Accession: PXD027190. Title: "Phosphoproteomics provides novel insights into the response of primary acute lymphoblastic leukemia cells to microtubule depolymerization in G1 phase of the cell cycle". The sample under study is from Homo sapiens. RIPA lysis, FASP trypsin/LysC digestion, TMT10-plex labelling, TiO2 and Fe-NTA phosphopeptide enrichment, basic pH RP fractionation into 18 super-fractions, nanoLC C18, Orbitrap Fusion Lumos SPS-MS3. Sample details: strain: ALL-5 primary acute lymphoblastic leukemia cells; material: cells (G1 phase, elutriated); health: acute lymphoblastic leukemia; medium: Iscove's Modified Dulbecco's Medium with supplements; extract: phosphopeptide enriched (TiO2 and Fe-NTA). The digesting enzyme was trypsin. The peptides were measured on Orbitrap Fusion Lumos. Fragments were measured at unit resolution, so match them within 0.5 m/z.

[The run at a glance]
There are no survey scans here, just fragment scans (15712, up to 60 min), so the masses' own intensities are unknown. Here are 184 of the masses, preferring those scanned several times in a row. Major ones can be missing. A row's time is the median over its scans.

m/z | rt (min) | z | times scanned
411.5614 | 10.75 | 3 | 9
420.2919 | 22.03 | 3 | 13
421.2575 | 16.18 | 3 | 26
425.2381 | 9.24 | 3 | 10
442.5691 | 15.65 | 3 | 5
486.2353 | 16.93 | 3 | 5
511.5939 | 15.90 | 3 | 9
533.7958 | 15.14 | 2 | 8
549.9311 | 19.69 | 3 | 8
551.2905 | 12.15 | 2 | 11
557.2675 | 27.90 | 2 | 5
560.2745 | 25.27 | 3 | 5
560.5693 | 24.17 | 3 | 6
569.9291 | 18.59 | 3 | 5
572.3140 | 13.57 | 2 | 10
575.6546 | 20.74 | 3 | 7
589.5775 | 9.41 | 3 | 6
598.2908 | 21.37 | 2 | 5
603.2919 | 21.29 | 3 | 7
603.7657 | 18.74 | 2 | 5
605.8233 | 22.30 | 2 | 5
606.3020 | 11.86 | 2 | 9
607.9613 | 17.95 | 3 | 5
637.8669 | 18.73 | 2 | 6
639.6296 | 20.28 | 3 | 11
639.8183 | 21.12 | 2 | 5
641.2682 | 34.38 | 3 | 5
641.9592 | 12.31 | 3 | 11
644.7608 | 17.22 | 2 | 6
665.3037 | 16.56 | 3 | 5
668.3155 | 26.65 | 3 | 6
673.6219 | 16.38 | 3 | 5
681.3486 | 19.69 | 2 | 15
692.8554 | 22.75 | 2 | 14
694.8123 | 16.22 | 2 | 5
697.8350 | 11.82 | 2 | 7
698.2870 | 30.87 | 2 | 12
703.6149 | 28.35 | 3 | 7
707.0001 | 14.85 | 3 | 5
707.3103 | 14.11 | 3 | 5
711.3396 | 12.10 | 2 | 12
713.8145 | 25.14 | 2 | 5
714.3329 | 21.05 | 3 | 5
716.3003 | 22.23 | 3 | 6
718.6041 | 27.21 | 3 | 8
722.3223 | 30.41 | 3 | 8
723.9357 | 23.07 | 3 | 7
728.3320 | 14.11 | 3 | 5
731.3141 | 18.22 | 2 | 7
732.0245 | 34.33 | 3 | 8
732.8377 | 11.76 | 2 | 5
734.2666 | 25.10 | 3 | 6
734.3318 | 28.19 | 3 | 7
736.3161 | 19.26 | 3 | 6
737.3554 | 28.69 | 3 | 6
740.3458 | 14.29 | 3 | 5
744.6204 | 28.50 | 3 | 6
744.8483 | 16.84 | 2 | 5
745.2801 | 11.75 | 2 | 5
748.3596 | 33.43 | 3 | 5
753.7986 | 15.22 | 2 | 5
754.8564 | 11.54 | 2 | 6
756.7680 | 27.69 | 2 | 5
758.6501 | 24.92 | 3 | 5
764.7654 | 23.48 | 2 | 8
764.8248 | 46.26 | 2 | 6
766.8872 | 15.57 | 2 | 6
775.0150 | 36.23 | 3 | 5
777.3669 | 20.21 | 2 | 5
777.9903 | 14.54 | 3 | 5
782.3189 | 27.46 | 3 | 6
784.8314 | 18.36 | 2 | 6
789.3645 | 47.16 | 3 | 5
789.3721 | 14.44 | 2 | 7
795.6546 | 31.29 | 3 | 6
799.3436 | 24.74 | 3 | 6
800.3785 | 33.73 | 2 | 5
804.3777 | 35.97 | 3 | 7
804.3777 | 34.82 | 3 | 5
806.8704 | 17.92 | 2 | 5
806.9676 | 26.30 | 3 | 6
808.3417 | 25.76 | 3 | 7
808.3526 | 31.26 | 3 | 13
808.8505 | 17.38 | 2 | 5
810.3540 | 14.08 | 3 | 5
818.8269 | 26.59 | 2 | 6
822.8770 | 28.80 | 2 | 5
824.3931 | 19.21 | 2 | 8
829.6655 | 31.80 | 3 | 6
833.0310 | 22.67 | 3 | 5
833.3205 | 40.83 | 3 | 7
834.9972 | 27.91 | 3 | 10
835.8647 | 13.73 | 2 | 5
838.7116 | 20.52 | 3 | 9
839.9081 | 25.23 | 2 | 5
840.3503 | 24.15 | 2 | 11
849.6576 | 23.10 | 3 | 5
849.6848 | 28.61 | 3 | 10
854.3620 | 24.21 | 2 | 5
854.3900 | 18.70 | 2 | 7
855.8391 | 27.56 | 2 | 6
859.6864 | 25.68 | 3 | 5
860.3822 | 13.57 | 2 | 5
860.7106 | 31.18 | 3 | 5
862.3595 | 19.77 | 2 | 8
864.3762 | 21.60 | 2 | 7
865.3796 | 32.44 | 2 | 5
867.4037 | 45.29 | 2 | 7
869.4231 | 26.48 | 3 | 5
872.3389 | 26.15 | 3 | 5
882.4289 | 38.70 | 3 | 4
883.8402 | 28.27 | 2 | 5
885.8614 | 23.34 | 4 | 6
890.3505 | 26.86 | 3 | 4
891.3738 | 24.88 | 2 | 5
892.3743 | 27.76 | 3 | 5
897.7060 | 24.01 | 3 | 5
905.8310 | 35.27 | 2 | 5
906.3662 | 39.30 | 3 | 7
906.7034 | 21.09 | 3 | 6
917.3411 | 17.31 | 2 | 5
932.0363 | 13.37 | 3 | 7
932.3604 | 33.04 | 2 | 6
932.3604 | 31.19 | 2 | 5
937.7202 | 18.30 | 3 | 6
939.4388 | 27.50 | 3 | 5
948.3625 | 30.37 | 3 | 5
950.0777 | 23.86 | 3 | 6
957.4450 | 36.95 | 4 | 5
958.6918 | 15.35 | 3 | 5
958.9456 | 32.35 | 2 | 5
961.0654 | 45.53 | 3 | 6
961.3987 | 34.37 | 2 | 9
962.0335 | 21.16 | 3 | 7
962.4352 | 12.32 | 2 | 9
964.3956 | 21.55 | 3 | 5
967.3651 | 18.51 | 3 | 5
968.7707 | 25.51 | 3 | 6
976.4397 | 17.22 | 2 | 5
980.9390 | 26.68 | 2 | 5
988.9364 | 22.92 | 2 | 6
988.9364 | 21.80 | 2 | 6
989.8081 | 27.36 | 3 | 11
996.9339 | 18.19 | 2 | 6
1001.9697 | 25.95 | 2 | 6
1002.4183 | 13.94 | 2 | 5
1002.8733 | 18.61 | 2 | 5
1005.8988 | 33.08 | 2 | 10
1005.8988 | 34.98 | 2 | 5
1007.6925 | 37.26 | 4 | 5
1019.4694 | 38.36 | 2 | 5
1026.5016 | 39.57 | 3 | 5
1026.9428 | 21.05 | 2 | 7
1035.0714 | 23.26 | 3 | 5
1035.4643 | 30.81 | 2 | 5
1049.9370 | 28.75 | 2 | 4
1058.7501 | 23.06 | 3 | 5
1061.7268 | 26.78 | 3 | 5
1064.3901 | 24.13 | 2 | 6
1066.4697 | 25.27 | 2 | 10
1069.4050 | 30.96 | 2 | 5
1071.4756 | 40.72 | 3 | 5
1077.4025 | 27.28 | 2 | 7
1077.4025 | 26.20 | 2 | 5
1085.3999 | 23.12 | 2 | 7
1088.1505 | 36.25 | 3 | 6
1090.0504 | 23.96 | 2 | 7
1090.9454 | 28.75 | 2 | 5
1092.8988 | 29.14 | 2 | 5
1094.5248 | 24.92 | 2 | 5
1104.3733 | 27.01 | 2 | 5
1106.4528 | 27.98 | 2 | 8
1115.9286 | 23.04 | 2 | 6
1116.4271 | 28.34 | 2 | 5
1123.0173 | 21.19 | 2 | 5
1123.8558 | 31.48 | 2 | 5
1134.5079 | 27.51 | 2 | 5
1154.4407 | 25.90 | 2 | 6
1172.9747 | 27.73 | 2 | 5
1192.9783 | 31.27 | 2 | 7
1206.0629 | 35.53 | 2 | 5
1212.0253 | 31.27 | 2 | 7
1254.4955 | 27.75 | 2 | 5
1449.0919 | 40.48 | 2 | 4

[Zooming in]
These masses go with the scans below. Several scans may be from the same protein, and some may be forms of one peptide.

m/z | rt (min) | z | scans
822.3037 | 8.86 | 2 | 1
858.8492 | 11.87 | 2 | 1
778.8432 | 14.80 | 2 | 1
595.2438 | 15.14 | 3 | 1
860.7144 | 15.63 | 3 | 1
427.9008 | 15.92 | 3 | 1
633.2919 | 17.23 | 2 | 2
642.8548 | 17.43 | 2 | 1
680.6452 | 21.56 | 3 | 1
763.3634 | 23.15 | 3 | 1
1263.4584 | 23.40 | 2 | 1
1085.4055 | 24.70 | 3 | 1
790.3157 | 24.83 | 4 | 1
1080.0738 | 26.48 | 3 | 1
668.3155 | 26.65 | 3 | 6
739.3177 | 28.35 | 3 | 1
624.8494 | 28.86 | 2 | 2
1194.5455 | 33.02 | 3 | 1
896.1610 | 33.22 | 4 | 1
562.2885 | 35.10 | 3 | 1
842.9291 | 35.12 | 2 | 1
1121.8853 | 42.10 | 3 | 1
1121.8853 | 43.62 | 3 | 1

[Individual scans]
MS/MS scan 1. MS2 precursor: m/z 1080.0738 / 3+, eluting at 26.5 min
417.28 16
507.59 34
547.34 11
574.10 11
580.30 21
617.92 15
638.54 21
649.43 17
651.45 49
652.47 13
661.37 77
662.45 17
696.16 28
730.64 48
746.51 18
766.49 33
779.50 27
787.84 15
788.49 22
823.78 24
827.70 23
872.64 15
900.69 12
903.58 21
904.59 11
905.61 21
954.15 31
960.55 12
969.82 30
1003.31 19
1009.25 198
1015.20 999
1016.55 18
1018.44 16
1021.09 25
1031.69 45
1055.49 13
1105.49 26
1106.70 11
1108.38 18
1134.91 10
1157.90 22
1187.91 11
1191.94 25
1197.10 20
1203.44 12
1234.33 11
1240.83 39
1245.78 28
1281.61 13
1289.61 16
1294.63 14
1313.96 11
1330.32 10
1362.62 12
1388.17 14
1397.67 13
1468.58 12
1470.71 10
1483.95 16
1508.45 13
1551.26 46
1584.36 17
First choice: (+229.16)-EGMNPS(+79.97)YDEYADS(+79.97)DEDQHDAYLER
Conf.: 98%
Source protein: FACT complex subunit SSRP1 (SSRP1, Q08945)
Annotated peaks:
m/z 1009.25: y16-H2O^2+
m/z 661.37: b4
m/z 651.45: y5
m/z 730.64: y12-H3PO4^2+
m/z 1031.69: y8
m/z 766.49: y6
m/z 954.15: y15^2+
m/z 1245.78: b19-H3PO4^2+
m/z 779.50: y12^2+
m/z 1105.49: b8-H3PO4
m/z 1191.94: y19-H3PO4^2+
m/z 580.30: y4
m/z 638.54: y10^2+
m/z 903.58: y7
m/z 662.45: b4 13C
m/z 652.47: y5 13C
m/z 904.59: y7 13C

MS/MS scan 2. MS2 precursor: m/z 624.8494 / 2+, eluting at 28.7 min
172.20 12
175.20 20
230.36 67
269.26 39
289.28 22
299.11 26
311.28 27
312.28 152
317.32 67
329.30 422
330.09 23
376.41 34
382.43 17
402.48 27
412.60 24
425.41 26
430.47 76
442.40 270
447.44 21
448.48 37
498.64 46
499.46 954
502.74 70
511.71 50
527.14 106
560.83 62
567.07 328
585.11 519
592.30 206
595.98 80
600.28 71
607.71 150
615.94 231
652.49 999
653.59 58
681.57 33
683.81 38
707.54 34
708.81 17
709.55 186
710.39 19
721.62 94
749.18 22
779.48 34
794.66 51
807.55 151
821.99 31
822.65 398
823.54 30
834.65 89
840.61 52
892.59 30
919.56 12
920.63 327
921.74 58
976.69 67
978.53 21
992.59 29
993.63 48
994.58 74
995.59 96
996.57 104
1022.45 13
First choice: (+229.16)-GDPGPPGIPGR
Conf.: 85%
Source protein: Collagen alpha-1(III) chain (COL3A1, P02461)
Annotated peaks:
m/z 499.46: y5 or b3
m/z 329.30: y3
m/z 920.63: b8
m/z 442.40: y4
m/z 615.94: prec-H2O^2+
m/z 312.28: y3-NH3
m/z 807.55: b7
m/z 921.74: b8 13C
m/z 892.59: a8
m/z 311.28: y3-H2O
m/z 425.41: y4-NH3
m/z 175.20: y1

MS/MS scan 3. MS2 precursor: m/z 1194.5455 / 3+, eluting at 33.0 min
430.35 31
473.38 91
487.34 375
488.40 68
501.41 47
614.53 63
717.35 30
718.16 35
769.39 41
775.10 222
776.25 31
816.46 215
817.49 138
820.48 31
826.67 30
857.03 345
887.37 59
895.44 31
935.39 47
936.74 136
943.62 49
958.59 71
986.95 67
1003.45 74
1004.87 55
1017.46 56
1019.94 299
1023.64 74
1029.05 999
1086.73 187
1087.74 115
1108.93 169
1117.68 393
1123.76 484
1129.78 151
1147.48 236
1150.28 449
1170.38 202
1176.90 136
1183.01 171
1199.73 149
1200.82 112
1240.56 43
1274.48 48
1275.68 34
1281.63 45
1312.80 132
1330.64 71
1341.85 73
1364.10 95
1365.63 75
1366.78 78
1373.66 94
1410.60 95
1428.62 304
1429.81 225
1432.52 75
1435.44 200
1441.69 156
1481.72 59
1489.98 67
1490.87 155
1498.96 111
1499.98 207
First choice: (+229.16)-TVAISDAAQLPHDYC(+57.02)TT(+79.97)PGGTLFSTT(+79.97)PGGTR
Conf.: 50%
Other contenders: (+229.16)-TVAISDAAQLPHDYC(+57.02)TT(+79.97)PGGTLFS(+79.97)TTPGGTR, 20%; (+229.16)-TVAISDAAQLPHDYC(+57.02)TT(+79.97)PGGTLFST(+79.97)TPGGTR, 10%
The fragments leave the site open.
Source protein: Eukaryotic translation initiation factor 4E-binding protein 2 (EIF4EBP2, Q13542), if the peptide is right
Annotated peaks (top candidate):
m/z 487.34: y5
m/z 1428.62: y14
m/z 1429.81: y14 13C
m/z 775.10: b13^2+
m/z 816.46: b6
m/z 1086.73: b9
m/z 1183.01: b20^2+ or y21-H2O^2+
m/z 1199.73: b10
m/z 817.49: b6 13C
m/z 936.74: b15^2+
m/z 1312.80: y23^2+
m/z 1087.74: b9 13C
m/z 1200.82: b10 13C
m/z 1410.60: y14-H2O
m/z 1364.10: b23^2+
m/z 473.38: a3
m/z 1003.45: y9
m/z 958.59: b8
m/z 1330.64: y14-H3PO4
m/z 488.40: y5 13C
m/z 986.95: b16^2+
m/z 614.53: b4
m/z 1017.46: y18^2+
m/z 1274.48: y12
m/z 501.41: b3
m/z 769.39: y7
m/z 430.35: b2
m/z 717.35: b12^2+

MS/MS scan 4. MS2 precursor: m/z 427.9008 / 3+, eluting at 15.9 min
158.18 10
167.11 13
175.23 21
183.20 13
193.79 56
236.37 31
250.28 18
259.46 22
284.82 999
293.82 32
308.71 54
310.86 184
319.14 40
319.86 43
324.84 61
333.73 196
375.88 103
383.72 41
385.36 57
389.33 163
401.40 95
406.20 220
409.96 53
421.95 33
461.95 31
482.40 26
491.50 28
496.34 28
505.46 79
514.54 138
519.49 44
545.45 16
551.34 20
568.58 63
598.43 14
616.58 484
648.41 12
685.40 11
First choice: (+229.16)-S(+79.97)LRLPSGSR
Conf.: 90%
Other contenders: (+229.16)-S(+79.97)LRPLSGSR, 5%
The peaks leave doubt about the order of one residue pair.
Annotated peaks (top candidate):
m/z 284.82: b3-H3PO4^2+
m/z 616.58: y6
m/z 406.20: y4
m/z 333.73: b3^2+
m/z 505.46: b8-H3PO4^2+
m/z 308.71: y6^2+
m/z 319.14: y3
m/z 461.95: b7-H3PO4^2+
m/z 175.23: y1

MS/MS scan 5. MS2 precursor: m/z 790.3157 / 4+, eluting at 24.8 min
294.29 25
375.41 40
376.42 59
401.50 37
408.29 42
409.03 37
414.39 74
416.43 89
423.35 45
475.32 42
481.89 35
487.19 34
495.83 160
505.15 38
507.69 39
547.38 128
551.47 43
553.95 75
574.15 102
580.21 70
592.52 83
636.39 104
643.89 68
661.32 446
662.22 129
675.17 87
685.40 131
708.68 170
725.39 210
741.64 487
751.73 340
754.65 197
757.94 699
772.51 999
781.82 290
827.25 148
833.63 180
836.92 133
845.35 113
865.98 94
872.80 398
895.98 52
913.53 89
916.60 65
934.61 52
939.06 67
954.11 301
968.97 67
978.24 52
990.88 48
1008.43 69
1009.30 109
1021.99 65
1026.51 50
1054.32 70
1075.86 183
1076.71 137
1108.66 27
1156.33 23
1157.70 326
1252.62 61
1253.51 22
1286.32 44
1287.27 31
Against scan 1, this peptide measures about 79.97 Da lighter. Recurring here: scan 1's b4, y4 and y15^2+.
First choice: (+229.16)-EGMNPSYDEYADS(+79.97)DEDQHDAYLER
Conf.: 90%
Source protein: FACT complex subunit SSRP1 (SSRP1, Q08945)
Annotated peaks:
m/z 661.32: b4
m/z 872.80: y14^2+
m/z 1157.70: y18^2+
m/z 954.11: y15^2+
m/z 1075.86: y17^2+
m/z 833.63: y20^3+
m/z 827.25: b6-H2O or y20-H2O^3+
m/z 836.92: y13^2+
m/z 662.22: b4 13C
m/z 547.38: b3
m/z 845.35: b6
m/z 1009.30: y16-H2O^2+
m/z 636.39: y15^3+
m/z 416.43: b2
m/z 580.21: y4
m/z 1008.43: b7
m/z 1252.62: b9
m/z 1108.66: y18-H3PO4^2+
m/z 1253.51: b9 13C

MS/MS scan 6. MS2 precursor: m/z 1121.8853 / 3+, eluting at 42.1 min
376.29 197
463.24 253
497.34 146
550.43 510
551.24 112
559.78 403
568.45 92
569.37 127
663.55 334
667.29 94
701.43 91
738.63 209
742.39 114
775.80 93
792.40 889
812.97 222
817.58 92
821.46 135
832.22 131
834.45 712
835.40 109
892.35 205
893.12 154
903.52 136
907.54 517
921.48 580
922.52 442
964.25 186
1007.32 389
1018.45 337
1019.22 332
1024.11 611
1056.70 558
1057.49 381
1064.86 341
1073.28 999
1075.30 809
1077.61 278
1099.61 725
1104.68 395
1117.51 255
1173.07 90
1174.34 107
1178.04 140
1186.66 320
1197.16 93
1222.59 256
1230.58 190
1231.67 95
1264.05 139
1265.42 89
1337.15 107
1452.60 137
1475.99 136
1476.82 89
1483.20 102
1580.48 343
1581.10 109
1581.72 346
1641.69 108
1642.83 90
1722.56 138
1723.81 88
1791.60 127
First choice: (+229.16)-VSTTTDSPVS(+79.97)PAQAAS(+79.97)PFIPLDELSSK(+229.16)
Conf.: 80%
Other contenders: (+229.16)-VSTTTDS(+79.97)PVSPAQAAS(+79.97)PFIPLDELSSK(+229.16), 20%
The fragments leave the site open.
Source protein: PPP2R1A-PPP2R2A-interacting phosphatase regulator 1 (PABIR1, Q96E09)
Annotated peaks (top candidate):
m/z 792.40: y5
m/z 1075.30: b19-H3PO4^2+ or y18-H3PO4^2+
m/z 1099.61: b9-H2O or y8-H2O
m/z 834.45: b6
m/z 921.48: b7
m/z 907.54: y6
m/z 550.43: y3
m/z 1580.48: b13
m/z 1018.45: b8
m/z 663.55: y4
m/z 1186.66: b10-H3PO4
m/z 1222.59: y20^2+
m/z 1117.51: y8 or b9
m/z 463.24: y2
m/z 812.97: b15-H3PO4^2+
m/z 892.35: y14^2+
m/z 376.29: y1
m/z 1230.58: y9
m/z 1452.60: b12
m/z 903.52: b7-H2O
m/z 821.46: y12^2+
m/z 551.24: y3 13C
m/z 835.40: b6 13C
m/z 1641.69: y12
m/z 1231.67: y9 13C
m/z 817.58: b14-H2O^2+
m/z 701.43: b5-H2O
m/z 1642.83: y12 13C
m/z 1265.42: y21^2+

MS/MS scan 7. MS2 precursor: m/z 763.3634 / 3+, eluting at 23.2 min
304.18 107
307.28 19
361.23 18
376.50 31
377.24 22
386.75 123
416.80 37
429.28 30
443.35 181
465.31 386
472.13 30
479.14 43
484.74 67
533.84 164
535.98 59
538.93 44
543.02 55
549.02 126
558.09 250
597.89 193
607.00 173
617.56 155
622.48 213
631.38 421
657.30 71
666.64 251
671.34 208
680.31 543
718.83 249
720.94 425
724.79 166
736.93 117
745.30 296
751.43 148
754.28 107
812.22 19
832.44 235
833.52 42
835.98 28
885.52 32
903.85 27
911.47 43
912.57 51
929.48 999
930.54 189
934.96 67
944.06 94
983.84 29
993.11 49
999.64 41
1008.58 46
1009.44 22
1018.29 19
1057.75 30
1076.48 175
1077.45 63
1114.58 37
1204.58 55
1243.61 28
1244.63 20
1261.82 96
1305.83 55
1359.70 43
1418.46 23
First choice: (+229.16)-ERTSS(+79.97)LTQFPPSQSEER
Conf.: 55%
Other contenders: (+229.16)-ERTS(+79.97)SLTQFPPSQSEER, 35%; (+229.16)-ERT(+79.97)SSLTQFPPSQSEER, 10%
The fragments leave the site open.
Source protein: Ran-binding protein 3 (RANBP3, Q9H6Z4)
Annotated peaks (top candidate):
m/z 929.48: y8
m/z 680.31: b9^2+
m/z 631.38: b9-H3PO4^2+
m/z 465.31: y8^2+
m/z 558.09: b8-H3PO4^2+
m/z 832.44: y7
m/z 671.34: b9-H2O^2+
m/z 597.89: b8-H2O^2+
m/z 930.54: y8 13C
m/z 443.35: b6-H3PO4^2+
m/z 1076.48: y9
m/z 607.00: b8^2+
m/z 386.75: b5-H3PO4^2+
m/z 304.18: y2
m/z 1261.82: b9-H3PO4
m/z 944.06: b15-H3PO4^2+
m/z 1077.45: y9 13C
m/z 1204.58: y10
m/z 1305.83: y11
m/z 543.02: b7^2+
m/z 993.11: b15^2+
m/z 1008.58: b16-H3PO4^2+
m/z 538.93: y9^2+
m/z 911.47: y8-H2O
m/z 1359.70: b9
m/z 833.52: y7 13C
m/z 1114.58: b8-H3PO4
m/z 416.80: y7^2+
m/z 885.52: b6-H3PO4
m/z 1057.75: b16^2+
m/z 835.98: b13-H3PO4^2+

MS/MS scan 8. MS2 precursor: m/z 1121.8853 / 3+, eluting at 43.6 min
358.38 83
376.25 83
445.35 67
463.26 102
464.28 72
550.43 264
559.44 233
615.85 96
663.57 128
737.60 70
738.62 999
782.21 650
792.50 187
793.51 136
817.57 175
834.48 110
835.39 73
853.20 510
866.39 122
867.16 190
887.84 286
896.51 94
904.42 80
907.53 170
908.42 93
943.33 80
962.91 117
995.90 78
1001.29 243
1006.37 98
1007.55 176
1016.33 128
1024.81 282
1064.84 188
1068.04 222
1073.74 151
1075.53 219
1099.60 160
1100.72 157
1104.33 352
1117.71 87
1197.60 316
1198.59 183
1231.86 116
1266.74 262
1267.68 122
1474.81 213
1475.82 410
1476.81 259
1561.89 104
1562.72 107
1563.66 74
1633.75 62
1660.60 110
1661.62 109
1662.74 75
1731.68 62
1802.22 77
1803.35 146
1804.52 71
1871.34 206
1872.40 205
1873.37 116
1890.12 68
First choice: (+229.16)-VSTTTDS(+79.97)PVS(+79.97)PAQAASPFIPLDELSSK(+229.16)
Conf.: 85%
Other contenders: (+229.16)-VS(+79.97)TTTDSPVS(+79.97)PAQAASPFIPLDELSSK(+229.16), 5%
The fragments leave the site open.
Source protein: PPP2R1A-PPP2R2A-interacting phosphatase regulator 1 (PABIR1, Q96E09)
Annotated peaks (top candidate):
m/z 782.21: b13-H3PO4^2+
m/z 1197.60: b9
m/z 550.43: y3
m/z 559.44: y8^2+
m/z 1474.81: y11 or y25^2+
m/z 792.50: y5
m/z 1198.59: b9 13C
m/z 907.53: y6
m/z 1099.60: b9-H3PO4 or y8-H2O
m/z 663.57: y4
m/z 866.39: b14^2+
m/z 1660.60: b13
m/z 834.48: b6
m/z 1661.62: b13 13C
m/z 1561.89: y12
m/z 463.26: y2
m/z 615.85: y9^2+
m/z 896.51: b16-H3PO4^2+
m/z 908.42: y6 13C
m/z 1117.71: y8
m/z 358.38: y1-H2O
m/z 376.25: y1
m/z 835.39: b6 13C
m/z 445.35: y2-H2O
m/z 1731.68: b14
m/z 1633.75: b14-H3PO4

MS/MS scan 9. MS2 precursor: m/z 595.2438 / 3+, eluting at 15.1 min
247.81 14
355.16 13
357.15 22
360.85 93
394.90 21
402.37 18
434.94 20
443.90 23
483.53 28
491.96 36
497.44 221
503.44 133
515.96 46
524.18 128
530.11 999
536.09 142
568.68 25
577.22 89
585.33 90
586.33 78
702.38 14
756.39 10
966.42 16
First choice: (+229.16)-S(+79.97)RS(+79.97)YT(+79.97)PEYRR
Conf.: 70%
Other contenders: (+229.16)-S(+79.97)RSY(+79.97)T(+79.97)PEYRR, 15%; (+229.16)-SRS(+79.97)Y(+79.97)T(+79.97)PEYRR, 10%
The fragments leave the site open.
Source protein: Transformer-2 protein homolog alpha (TRA2A, Q13595)
Annotated peaks (top candidate):
m/z 536.09: b2-NH3
m/z 360.85: y5^2+ or b3^2+
m/z 756.39: b9-H3PO4^2+

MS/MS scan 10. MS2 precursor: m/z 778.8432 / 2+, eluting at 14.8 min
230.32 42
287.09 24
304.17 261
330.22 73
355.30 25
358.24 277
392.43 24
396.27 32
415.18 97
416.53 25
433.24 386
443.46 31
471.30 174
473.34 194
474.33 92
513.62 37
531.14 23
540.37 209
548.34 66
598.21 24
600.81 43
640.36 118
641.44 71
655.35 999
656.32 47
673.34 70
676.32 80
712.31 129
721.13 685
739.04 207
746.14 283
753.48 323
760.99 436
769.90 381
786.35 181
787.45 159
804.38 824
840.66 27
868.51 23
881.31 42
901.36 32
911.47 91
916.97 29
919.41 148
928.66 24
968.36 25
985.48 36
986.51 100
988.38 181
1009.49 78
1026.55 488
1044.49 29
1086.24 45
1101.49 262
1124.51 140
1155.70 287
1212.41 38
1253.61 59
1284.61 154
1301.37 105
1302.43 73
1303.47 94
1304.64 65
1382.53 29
First choice: (+229.16)-QLS(+79.97)DQQDEER
Conf.: 99%
Source protein: EH domain-binding protein 1 (EHBP1, Q8NDI1)
Annotated peaks:
m/z 655.35: b4-H3PO4
m/z 804.38: y6
m/z 1026.55: b7-H3PO4
m/z 433.24: y3
m/z 769.90: prec-H2O^2+
m/z 753.48: b4
m/z 1155.70: b8-H3PO4
m/z 358.24: b1
m/z 1101.49: y9-H3PO4
m/z 304.17: y2
m/z 540.37: b3-H3PO4
m/z 988.38: y8-H3PO4
m/z 786.35: y6-H2O
m/z 471.30: b2
m/z 1284.61: b9-H3PO4
m/z 919.41: y7
m/z 1124.51: b7
m/z 415.18: y3-H2O
m/z 911.47: b6-H3PO4
m/z 676.32: y5
m/z 1009.49: b6
m/z 330.22: a1
m/z 548.34: y4
m/z 1253.61: b8
m/z 656.32: b4-H3PO4 13C
m/z 881.31: b5
m/z 901.36: y7-H2O
m/z 443.46: a2
m/z 1382.53: b9
m/z 287.09: y2-NH3
m/z 531.14: y4-NH3

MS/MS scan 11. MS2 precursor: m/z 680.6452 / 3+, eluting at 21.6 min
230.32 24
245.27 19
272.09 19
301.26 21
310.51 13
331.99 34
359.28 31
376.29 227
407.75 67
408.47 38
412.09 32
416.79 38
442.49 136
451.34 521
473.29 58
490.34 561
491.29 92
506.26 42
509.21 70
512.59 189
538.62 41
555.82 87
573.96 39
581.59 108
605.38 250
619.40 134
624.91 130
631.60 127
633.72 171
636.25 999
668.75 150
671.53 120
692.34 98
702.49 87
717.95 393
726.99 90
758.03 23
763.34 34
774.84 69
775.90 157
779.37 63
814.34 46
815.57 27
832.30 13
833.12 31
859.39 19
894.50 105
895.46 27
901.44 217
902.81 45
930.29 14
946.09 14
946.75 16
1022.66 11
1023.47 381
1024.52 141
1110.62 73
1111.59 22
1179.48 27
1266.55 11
First choice: (+229.16)-EFVSSDESS(+79.97)SGENK(+229.16)
Conf.: 75%
Other contenders: (+229.16)-EFVSSDESSS(+79.97)GENK(+229.16), 20%
The fragments leave the site open.
Source protein: FACT complex subunit SSRP1 (SSRP1, Q08945)
Annotated peaks (top candidate):
m/z 490.34: y2
m/z 717.95: y11^2+
m/z 1023.47: b7
m/z 605.38: b3
m/z 376.29: y1
m/z 512.59: b7^2+
m/z 633.72: b10-H3PO4^2+
m/z 775.90: b12^2+
m/z 1024.52: b7 13C
m/z 619.40: y3
m/z 631.60: y9^2+
m/z 894.50: b6
m/z 692.34: b4
m/z 491.29: y2 13C
m/z 726.99: b12-H3PO4^2+
m/z 555.82: b8^2+
m/z 702.49: b11-H2O^2+
m/z 1110.62: b8
m/z 509.21: y7^2+
m/z 779.37: b5
m/z 473.29: y2-NH3
m/z 506.26: b2
m/z 573.96: y8^2+
m/z 416.79: y6-H3PO4^2+
m/z 763.34: y5
m/z 1179.48: b9-H3PO4
m/z 895.46: b6 13C
m/z 1111.59: b8 13C
m/z 1266.55: b10-H3PO4

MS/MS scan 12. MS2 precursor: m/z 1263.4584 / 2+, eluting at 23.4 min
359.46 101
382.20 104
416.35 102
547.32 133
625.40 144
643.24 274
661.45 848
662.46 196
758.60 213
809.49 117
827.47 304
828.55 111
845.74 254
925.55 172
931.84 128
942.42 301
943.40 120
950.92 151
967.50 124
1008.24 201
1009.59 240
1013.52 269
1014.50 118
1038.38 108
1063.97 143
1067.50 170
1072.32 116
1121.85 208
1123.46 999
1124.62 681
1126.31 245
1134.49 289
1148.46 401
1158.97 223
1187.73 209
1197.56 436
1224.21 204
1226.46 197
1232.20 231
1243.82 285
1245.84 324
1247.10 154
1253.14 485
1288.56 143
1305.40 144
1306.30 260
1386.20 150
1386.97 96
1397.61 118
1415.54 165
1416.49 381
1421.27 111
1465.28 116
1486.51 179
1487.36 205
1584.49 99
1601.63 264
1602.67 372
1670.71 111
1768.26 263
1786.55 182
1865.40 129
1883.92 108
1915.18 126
Against scan 5, this peptide measures about 632.33 Da lighter. Recurring here: scan 5's b2, b3, b4 and b7.
First choice: (+229.16)-EGMNPSYDEYADS(+79.97)DEDQHD
Conf.: 99%
Source protein: FACT complex subunit SSRP1 (SSRP1, Q08945)
Annotated peaks:
m/z 1123.46: b8
m/z 661.45: b4
m/z 1124.62: b8 13C
m/z 827.47: b6-H2O or y7-H3PO4
m/z 942.42: y8-H3PO4
m/z 643.24: y5
m/z 1013.52: y9-H3PO4
m/z 1601.63: b12
m/z 1487.36: b11 13C
m/z 1008.24: b7
m/z 662.46: b4 13C
m/z 1486.51: b11
m/z 1415.54: b10
m/z 1305.40: y11-H3PO4
m/z 547.32: b3
m/z 943.40: y8-H3PO4 13C
m/z 1014.50: y9-H3PO4 13C
m/z 1397.61: b10-H2O
m/z 1670.71: b13-H3PO4 or y14-H3PO4
m/z 1883.92: b14
m/z 382.20: y3-NH3
m/z 416.35: b2
m/z 359.46: b1

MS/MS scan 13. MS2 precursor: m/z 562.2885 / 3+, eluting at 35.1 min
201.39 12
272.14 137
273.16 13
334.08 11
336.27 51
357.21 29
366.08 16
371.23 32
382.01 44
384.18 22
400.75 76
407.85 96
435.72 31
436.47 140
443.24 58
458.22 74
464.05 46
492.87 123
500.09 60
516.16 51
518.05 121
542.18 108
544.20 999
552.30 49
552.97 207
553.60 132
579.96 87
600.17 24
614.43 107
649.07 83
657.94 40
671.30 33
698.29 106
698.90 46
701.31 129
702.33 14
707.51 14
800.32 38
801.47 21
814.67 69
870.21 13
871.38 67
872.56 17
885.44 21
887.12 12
First choice: (+229.16)-AADIAEALY(+79.97)SVPR
Conf.: 98%
Source protein: Transcription factor COE2 (EBF2, Q9HAK2) (or a close relative)
Annotated peaks:
m/z 436.47: b7^2+
m/z 272.14: y2
m/z 701.31: y5
m/z 492.87: b8^2+
m/z 614.43: b9^2+
m/z 698.29: b11-H2O^2+
m/z 407.85: y6^2+
m/z 649.07: b10-H2O^2+ or y11-NH3^2+
m/z 400.75: b6^2+
m/z 458.22: y4
m/z 871.38: b7
m/z 443.24: y7^2+
m/z 800.32: b6
m/z 671.30: b5
m/z 371.23: y3
m/z 885.44: y7
m/z 801.47: b6 13C
m/z 872.56: b7 13C
m/z 702.33: y5 13C

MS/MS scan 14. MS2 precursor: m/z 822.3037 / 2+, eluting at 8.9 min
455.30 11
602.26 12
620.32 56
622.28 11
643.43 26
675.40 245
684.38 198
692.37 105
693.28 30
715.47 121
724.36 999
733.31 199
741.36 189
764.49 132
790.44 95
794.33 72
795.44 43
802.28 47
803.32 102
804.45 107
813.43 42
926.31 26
First choice: (+229.16)-S(+79.97)RS(+79.97)HS(+79.97)PM(+15.99)SNR
Conf.: 85%
Source protein: Transformer-2 protein homolog alpha (TRA2A, Q13595)
Annotated peaks:
m/z 692.37: a3
m/z 620.32: y5
m/z 813.43: prec-H2O^2+
m/z 926.31: b5-H3PO4
m/z 602.26: y5-H2O
m/z 455.30: b2-H3PO4
m/z 622.28: b3-H3PO4

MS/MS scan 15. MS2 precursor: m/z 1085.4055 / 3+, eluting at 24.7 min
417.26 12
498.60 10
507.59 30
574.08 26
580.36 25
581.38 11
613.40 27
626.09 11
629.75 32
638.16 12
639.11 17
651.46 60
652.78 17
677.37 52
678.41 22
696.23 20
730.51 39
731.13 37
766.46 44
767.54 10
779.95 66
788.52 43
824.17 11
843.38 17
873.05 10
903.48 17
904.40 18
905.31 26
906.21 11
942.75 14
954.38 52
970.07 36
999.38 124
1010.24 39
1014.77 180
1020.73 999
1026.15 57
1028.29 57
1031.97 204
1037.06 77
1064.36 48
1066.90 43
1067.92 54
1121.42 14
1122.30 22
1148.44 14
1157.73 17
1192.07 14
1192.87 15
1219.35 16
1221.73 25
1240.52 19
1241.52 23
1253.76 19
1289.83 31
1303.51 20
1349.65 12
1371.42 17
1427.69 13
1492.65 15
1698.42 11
Relative to scan 1, this peptide measures about 16.00 Da heavier. Shared peaks include scan 1's y4, y5, y6 and y8. Moved by the same mass: that scan's b4 to 677.37.
First choice: (+229.16)-EGM(+15.99)NPS(+79.97)YDEYADS(+79.97)DEDQHDAYLER
Conf.: 75%
Other contenders: (+229.16)-EGM(+15.99)NPS(+79.97)YDEY(+79.97)ADSDEDQHDAYLER, 10%; (+229.16)-EGM(+15.99)NPSYDEY(+79.97)ADS(+79.97)DEDQHDAYLER, 10%
The fragments leave the site open.
Source protein: FACT complex subunit SSRP1 (SSRP1, Q08945)
Annotated peaks (top candidate):
m/z 1031.97: y8
m/z 1014.77: y8-NH3
m/z 651.46: y5
m/z 677.37: b4
m/z 766.46: y6
m/z 730.51: y12-H3PO4^2+
m/z 905.31: y15-H3PO4^2+
m/z 574.08: y9^2+
m/z 580.36: y4
m/z 678.41: b4 13C
m/z 581.38: y4 13C
m/z 767.54: y6 13C

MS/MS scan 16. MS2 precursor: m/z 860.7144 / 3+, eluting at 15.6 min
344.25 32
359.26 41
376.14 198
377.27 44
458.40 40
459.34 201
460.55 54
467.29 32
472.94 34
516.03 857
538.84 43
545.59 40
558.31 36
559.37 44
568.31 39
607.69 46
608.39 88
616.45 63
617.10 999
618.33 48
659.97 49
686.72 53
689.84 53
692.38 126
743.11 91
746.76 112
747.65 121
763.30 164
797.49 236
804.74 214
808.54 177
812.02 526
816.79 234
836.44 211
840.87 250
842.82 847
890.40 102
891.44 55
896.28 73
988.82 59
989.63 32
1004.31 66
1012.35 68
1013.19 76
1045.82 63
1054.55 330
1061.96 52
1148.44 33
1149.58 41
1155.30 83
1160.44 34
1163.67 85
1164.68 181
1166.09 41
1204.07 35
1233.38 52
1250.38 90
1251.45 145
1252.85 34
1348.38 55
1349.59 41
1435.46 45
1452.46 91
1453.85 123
First choice: (+229.16)-NDVK(+229.16)DSDTC(+57.02)VS(+79.97)ESNDNSR
Conf.: 75%
Other contenders: (+229.16)-NDVK(+229.16)DSDTC(+57.02)VSES(+79.97)NDNSR, 20%
The fragments leave the site open.
Source protein: Zinc finger protein 292 (ZNF292, O60281)
Annotated peaks (top candidate):
m/z 617.10: b7^2+
m/z 516.03: b5^2+
m/z 459.34: b2
m/z 376.14: y3
m/z 692.38: y6
m/z 747.65: b9^2+
m/z 746.76: y17^3+
m/z 890.40: y8-H3PO4
m/z 896.28: b12-H3PO4^2+
m/z 1045.82: b14^2+
m/z 891.44: y8-H3PO4 13C
m/z 1348.38: y11
m/z 377.27: y3 13C
m/z 559.37: b6^2+
m/z 359.26: y3-NH3
m/z 1149.58: y10-H3PO4
m/z 458.40: b4^2+
m/z 558.31: b3
m/z 344.25: b1

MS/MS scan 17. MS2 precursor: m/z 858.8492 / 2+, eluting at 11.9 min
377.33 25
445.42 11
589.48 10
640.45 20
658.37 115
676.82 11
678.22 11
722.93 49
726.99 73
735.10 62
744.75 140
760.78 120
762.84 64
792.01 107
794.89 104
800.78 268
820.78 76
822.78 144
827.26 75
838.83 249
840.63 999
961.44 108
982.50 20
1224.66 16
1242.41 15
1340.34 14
First choice: (+229.16)-SAGGSS(+79.97)PEGGEDSDR
Conf.: 85%
Source protein: Ran-binding protein 3 (RANBP3, Q9H6Z4)
Annotated peaks:
m/z 658.37: b6-H3PO4
m/z 961.44: y9
m/z 735.10: y7
m/z 377.33: y3
m/z 982.50: b8
m/z 1242.41: b12-H3PO4
m/z 678.22: y6

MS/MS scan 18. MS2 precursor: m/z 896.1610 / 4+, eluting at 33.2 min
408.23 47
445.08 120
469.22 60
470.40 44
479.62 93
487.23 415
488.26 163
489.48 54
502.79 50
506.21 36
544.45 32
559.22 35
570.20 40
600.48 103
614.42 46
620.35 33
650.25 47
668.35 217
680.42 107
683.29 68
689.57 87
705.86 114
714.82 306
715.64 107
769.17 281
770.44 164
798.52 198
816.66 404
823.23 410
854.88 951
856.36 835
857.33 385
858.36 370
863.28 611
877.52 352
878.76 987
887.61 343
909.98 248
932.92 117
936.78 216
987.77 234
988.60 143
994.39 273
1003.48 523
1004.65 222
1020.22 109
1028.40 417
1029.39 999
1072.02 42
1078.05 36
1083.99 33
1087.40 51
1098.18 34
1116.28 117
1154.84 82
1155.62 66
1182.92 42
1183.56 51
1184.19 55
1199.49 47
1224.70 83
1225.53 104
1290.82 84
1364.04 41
First choice: (+229.16)-TVAISDAAQLPHDYC(+57.02)TT(+79.97)PGGTLFSTT(+79.97)PGGTR
Conf.: 60%
Other contenders: (+229.16)-TVAISDAAQLPHDY(+79.97)C(+57.02)TTPGGTLFSTT(+79.97)PGGTR, 15%; (+229.16)-TVAISDAAQLPHDYC(+57.02)T(+79.97)TPGGTLFSTT(+79.97)PGGTR, 15%
The fragments leave the site open.
Source protein: Eukaryotic translation initiation factor 4E-binding protein 2 (EIF4EBP2, Q13542)
Annotated peaks (top candidate):
m/z 856.36: y8
m/z 1003.48: y9
m/z 487.23: y5
m/z 816.66: b6
m/z 857.33: y8 13C
m/z 887.61: b7
m/z 714.82: y14^2+
m/z 769.17: y7
m/z 1004.65: y9 13C
m/z 668.35: y6
m/z 936.78: b15^2+
m/z 798.52: b6-H2O
m/z 488.26: y5 13C
m/z 600.48: b10^2+ or y11-H2O^2+
m/z 1224.70: b21-H2O^2+
m/z 1154.84: b19^2+
m/z 469.22: y5-H2O
m/z 650.25: y6-H2O
m/z 614.42: b4
m/z 570.20: y6-H3PO4

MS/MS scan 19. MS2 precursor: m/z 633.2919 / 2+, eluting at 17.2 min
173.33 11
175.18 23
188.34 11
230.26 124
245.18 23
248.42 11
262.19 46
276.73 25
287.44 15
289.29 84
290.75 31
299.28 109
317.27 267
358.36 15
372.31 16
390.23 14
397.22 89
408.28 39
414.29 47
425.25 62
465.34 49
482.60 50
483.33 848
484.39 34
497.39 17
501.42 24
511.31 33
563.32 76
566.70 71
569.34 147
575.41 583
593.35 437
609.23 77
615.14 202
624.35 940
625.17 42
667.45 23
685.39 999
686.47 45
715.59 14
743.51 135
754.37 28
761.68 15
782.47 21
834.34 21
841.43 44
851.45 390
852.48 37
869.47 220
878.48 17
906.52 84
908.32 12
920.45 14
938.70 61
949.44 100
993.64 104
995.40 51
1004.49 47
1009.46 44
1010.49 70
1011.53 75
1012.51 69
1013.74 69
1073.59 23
First choice: (+229.16)-SPS(+79.97)PYYSR
Conf.: 95%
Source protein: Transformer-2 protein homolog alpha (TRA2A, Q13595) (or a close relative)
Annotated peaks:
m/z 685.39: y5
m/z 624.35: prec-H2O^2+
m/z 483.33: b3-H3PO4
m/z 851.45: y7-H3PO4
m/z 317.27: b1
m/z 743.51: b5-H3PO4
m/z 993.64: b7-H3PO4
m/z 949.44: y7
m/z 397.22: b2-NH3
m/z 289.29: a1
m/z 906.52: b6-H3PO4
m/z 563.32: b3-H2O
m/z 425.25: y3
m/z 414.29: b2
m/z 1004.49: b6
m/z 262.19: y2
m/z 686.47: y5 13C
m/z 841.43: b5
m/z 408.28: y3-NH3
m/z 484.39: b3-H3PO4 13C
m/z 754.37: y6-H3PO4
m/z 245.18: y2-NH3
m/z 1073.59: b7-H2O
m/z 175.18: y1
m/z 667.45: y5-H2O
m/z 834.34: y6-H2O

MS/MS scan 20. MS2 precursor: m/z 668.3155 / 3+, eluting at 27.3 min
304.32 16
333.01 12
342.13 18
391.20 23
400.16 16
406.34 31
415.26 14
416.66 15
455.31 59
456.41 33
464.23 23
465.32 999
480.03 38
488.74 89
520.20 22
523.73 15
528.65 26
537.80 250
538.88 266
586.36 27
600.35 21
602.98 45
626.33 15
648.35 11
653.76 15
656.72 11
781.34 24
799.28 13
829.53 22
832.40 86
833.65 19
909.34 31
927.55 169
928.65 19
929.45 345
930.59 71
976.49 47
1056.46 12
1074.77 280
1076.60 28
First choice: (+229.16)-TS(+79.97)SLTQFPPSQSEER
Conf.: 45%
Other contenders: (+229.16)-TSS(+79.97)LTQFPPSQSEER, 40%; (+229.16)-T(+79.97)SSLTQFPPSQSEER, 15%
The fragments leave the site open.
Source protein: Ran-binding protein 3 (RANBP3, Q9H6Z4)
Annotated peaks (top candidate):
m/z 465.32: y8^2+
m/z 929.45: y8
m/z 1074.77: b7
m/z 538.88: y9^2+
m/z 927.55: b6
m/z 488.74: b7-H3PO4^2+
m/z 832.40: y7
m/z 930.59: y8 13C
m/z 976.49: b7-H3PO4
m/z 602.98: y10^2+
m/z 909.34: b6-H2O
m/z 1076.60: y9
m/z 781.34: b5-H2O
m/z 520.20: y4
m/z 829.53: b6-H3PO4
m/z 600.35: b4-H3PO4
m/z 928.65: b6 13C

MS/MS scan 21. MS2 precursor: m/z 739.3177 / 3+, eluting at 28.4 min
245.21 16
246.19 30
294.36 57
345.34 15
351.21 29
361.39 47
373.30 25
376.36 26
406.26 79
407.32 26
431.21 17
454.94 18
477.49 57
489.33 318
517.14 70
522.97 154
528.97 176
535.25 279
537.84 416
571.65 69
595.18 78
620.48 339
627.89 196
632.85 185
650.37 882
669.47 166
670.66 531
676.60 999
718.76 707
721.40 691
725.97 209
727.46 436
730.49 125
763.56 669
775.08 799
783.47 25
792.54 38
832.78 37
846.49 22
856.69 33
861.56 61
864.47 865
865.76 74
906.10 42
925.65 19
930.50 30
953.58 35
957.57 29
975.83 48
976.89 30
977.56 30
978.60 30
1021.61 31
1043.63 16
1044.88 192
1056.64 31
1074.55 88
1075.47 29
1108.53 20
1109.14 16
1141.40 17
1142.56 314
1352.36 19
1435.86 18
First choice: (+229.16)-MQPDC(+57.02)S(+79.97)NPLTLDEC(+57.02)AR
Conf.: 99%
Source protein: Tuftelin-interacting protein 11 (TFIP11, Q9UBB9)
Annotated peaks:
m/z 676.60: b9^2+
m/z 650.37: y5
m/z 864.47: y7
m/z 775.08: b11-H2O^2+
m/z 763.56: y6
m/z 727.46: b10^2+
m/z 537.84: y9^2+
m/z 620.48: b8^2+
m/z 489.33: b2 or y8^2+
m/z 1142.56: b7
m/z 535.25: y4
m/z 627.89: b9-H3PO4^2+
m/z 528.97: y9-H2O^2+
m/z 669.47: y11-H2O^2+
m/z 522.97: b7-H3PO4^2+
m/z 1074.55: y9
m/z 406.26: y3
m/z 861.56: b5
m/z 361.39: b1
m/z 906.10: b13^2+
m/z 792.54: b12-H3PO4^2+
m/z 1021.61: b15^2+
m/z 1056.64: y9-H2O
m/z 246.19: y2
m/z 930.50: b6-H3PO4
m/z 977.56: y8
m/z 1075.47: y9 13C
m/z 407.32: y3 13C
m/z 846.49: y7-H2O

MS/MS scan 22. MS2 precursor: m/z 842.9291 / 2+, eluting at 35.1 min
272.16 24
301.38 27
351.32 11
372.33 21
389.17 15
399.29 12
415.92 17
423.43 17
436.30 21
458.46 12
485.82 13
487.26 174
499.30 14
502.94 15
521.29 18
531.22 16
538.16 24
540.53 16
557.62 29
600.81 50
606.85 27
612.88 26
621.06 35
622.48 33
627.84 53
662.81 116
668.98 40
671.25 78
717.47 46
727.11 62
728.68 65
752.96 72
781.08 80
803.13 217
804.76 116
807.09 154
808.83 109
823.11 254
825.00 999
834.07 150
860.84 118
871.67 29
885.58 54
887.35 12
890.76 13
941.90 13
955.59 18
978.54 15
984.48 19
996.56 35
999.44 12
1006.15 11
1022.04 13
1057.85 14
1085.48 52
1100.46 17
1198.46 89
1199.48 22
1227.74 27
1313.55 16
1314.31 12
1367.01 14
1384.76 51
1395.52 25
The same neutral mass as scan 13, at another charge and at about the same time. Shared peaks include that scan's b5, b7, y2 and y7.
First choice: (+229.16)-AADIAEALY(+79.97)SVPR
Conf.: 95%
Source protein: Transcription factor COE2 (EBF2, Q9HAK2) (or a close relative)
Annotated peaks:
m/z 487.26: b3
m/z 834.07: prec-H2O^2+
m/z 1198.46: y10
m/z 671.25: b5
m/z 885.58: y7
m/z 1085.48: y9
m/z 1384.76: y12
m/z 996.56: y8-H2O
m/z 871.67: b7
m/z 301.38: b1
m/z 1227.74: b9
m/z 1395.52: b11-H2O
m/z 272.16: y2
m/z 1199.48: y10 13C
m/z 372.33: b2

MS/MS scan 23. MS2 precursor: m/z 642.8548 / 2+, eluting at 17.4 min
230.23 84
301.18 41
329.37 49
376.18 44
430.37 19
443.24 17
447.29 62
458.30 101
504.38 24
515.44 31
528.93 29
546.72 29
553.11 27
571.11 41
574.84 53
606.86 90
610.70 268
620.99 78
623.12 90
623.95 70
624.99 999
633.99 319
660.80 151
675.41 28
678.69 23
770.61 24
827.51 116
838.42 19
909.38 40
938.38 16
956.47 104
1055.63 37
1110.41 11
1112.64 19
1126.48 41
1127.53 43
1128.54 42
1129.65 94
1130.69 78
First choice: (+229.16)-VEGC(+57.02)YAK(+229.16)
Conf.: 99%
Source protein: Leukocyte surface antigen CD53 (CD53, P19397)
Annotated peaks:
m/z 633.99: prec-H2O^2+
m/z 610.70: y3
m/z 827.51: y5
m/z 956.47: y6
m/z 458.30: b2
m/z 447.29: y2
m/z 329.37: b1
m/z 376.18: y1
m/z 301.18: a1
m/z 909.38: b6
m/z 515.44: b3
m/z 675.41: b4
m/z 770.61: y4
m/z 838.42: b5
m/z 938.38: y6-H2O

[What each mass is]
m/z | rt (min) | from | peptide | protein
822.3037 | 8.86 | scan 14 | (+229.16)-S(+79.97)RS(+79.97)HS(+79.97)PM(+15.99)SNR | TRA2A
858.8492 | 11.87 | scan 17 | (+229.16)-SAGGSS(+79.97)PEGGEDSDR | RANBP3
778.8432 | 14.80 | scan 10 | (+229.16)-QLS(+79.97)DQQDEER | EHBP1
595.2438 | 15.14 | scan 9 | (+229.16)-S(+79.97)RS(+79.97)YT(+79.97)PEYRR (site uncertain) | TRA2A
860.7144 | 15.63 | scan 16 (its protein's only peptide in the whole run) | (+229.16)-NDVK(+229.16)DSDTC(+57.02)VS(+79.97)ESNDNSR (site uncertain) | ZNF292 (rests on one peptide)
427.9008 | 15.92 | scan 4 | (+229.16)-S(+79.97)LRLPSGSR | -
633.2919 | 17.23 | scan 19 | (+229.16)-SPS(+79.97)PYYSR | TRA2A (or a close relative)
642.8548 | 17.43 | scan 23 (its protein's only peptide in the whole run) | (+229.16)-VEGC(+57.02)YAK(+229.16) | CD53 (rests on one peptide)
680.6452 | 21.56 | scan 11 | (+229.16)-EFVSSDESS(+79.97)SGENK(+229.16) (site uncertain) | SSRP1
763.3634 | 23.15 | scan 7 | (+229.16)-ERTSS(+79.97)LTQFPPSQSEER (site uncertain) | RANBP3
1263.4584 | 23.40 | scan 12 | (+229.16)-EGMNPSYDEYADS(+79.97)DEDQHD | SSRP1
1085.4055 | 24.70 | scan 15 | (+229.16)-EGM(+15.99)NPS(+79.97)YDEYADS(+79.97)DEDQHDAYLER (site uncertain) | SSRP1
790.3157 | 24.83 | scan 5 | (+229.16)-EGMNPSYDEYADS(+79.97)DEDQHDAYLER | SSRP1
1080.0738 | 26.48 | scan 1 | (+229.16)-EGMNPS(+79.97)YDEYADS(+79.97)DEDQHDAYLER | SSRP1
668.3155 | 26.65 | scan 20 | (+229.16)-TS(+79.97)SLTQFPPSQSEER (site uncertain) | RANBP3
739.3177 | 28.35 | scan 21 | (+229.16)-MQPDC(+57.02)S(+79.97)NPLTLDEC(+57.02)AR | TFIP11
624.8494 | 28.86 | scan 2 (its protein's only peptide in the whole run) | (+229.16)-GDPGPPGIPGR | COL3A1 (rests on one peptide)
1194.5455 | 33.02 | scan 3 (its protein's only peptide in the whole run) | (+229.16)-TVAISDAAQLPHDYC(+57.02)TT(+79.97)PGGTLFSTT(+79.97)PGGTR (only a guess) | EIF4EBP2, if the peptide is right (rests on one peptide)
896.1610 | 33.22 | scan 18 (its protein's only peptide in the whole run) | (+229.16)-TVAISDAAQLPHDYC(+57.02)TT(+79.97)PGGTLFSTT(+79.97)PGGTR (site uncertain) | EIF4EBP2 (rests on one peptide)
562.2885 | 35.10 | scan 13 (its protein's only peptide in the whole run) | (+229.16)-AADIAEALY(+79.97)SVPR | EBF2 (or a close relative) (rests on one peptide)
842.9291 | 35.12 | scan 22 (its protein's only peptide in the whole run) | (+229.16)-AADIAEALY(+79.97)SVPR | EBF2 (or a close relative) (rests on one peptide)
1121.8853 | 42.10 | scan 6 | (+229.16)-VSTTTDSPVS(+79.97)PAQAAS(+79.97)PFIPLDELSSK(+229.16) (site uncertain) | PABIR1
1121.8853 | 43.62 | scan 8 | (+229.16)-VSTTTDS(+79.97)PVS(+79.97)PAQAASPFIPLDELSSK(+229.16) (site uncertain) | PABIR1

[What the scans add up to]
- Scans 1, 5, 11, 12 and 15: 3 peptides of FACT complex subunit SSRP1 (SSRP1, Q08945). These scans cover residues 432-455 and 664-677 of its 709 residues.
- Scans 7, 17 and 20: 3 peptides of Ran-binding protein 3 (RANBP3, Q9H6Z4). These scans cover residues 96-110 and 122-138 of its 567 residues.
- Scans 9, 14 and 19: 3 peptides of Transformer-2 protein homolog alpha (TRA2A, Q13595). These scans cover residues 84-93, 96-105 and 260-267 of its 282 residues. 1 of the peptides could also come from a close relative.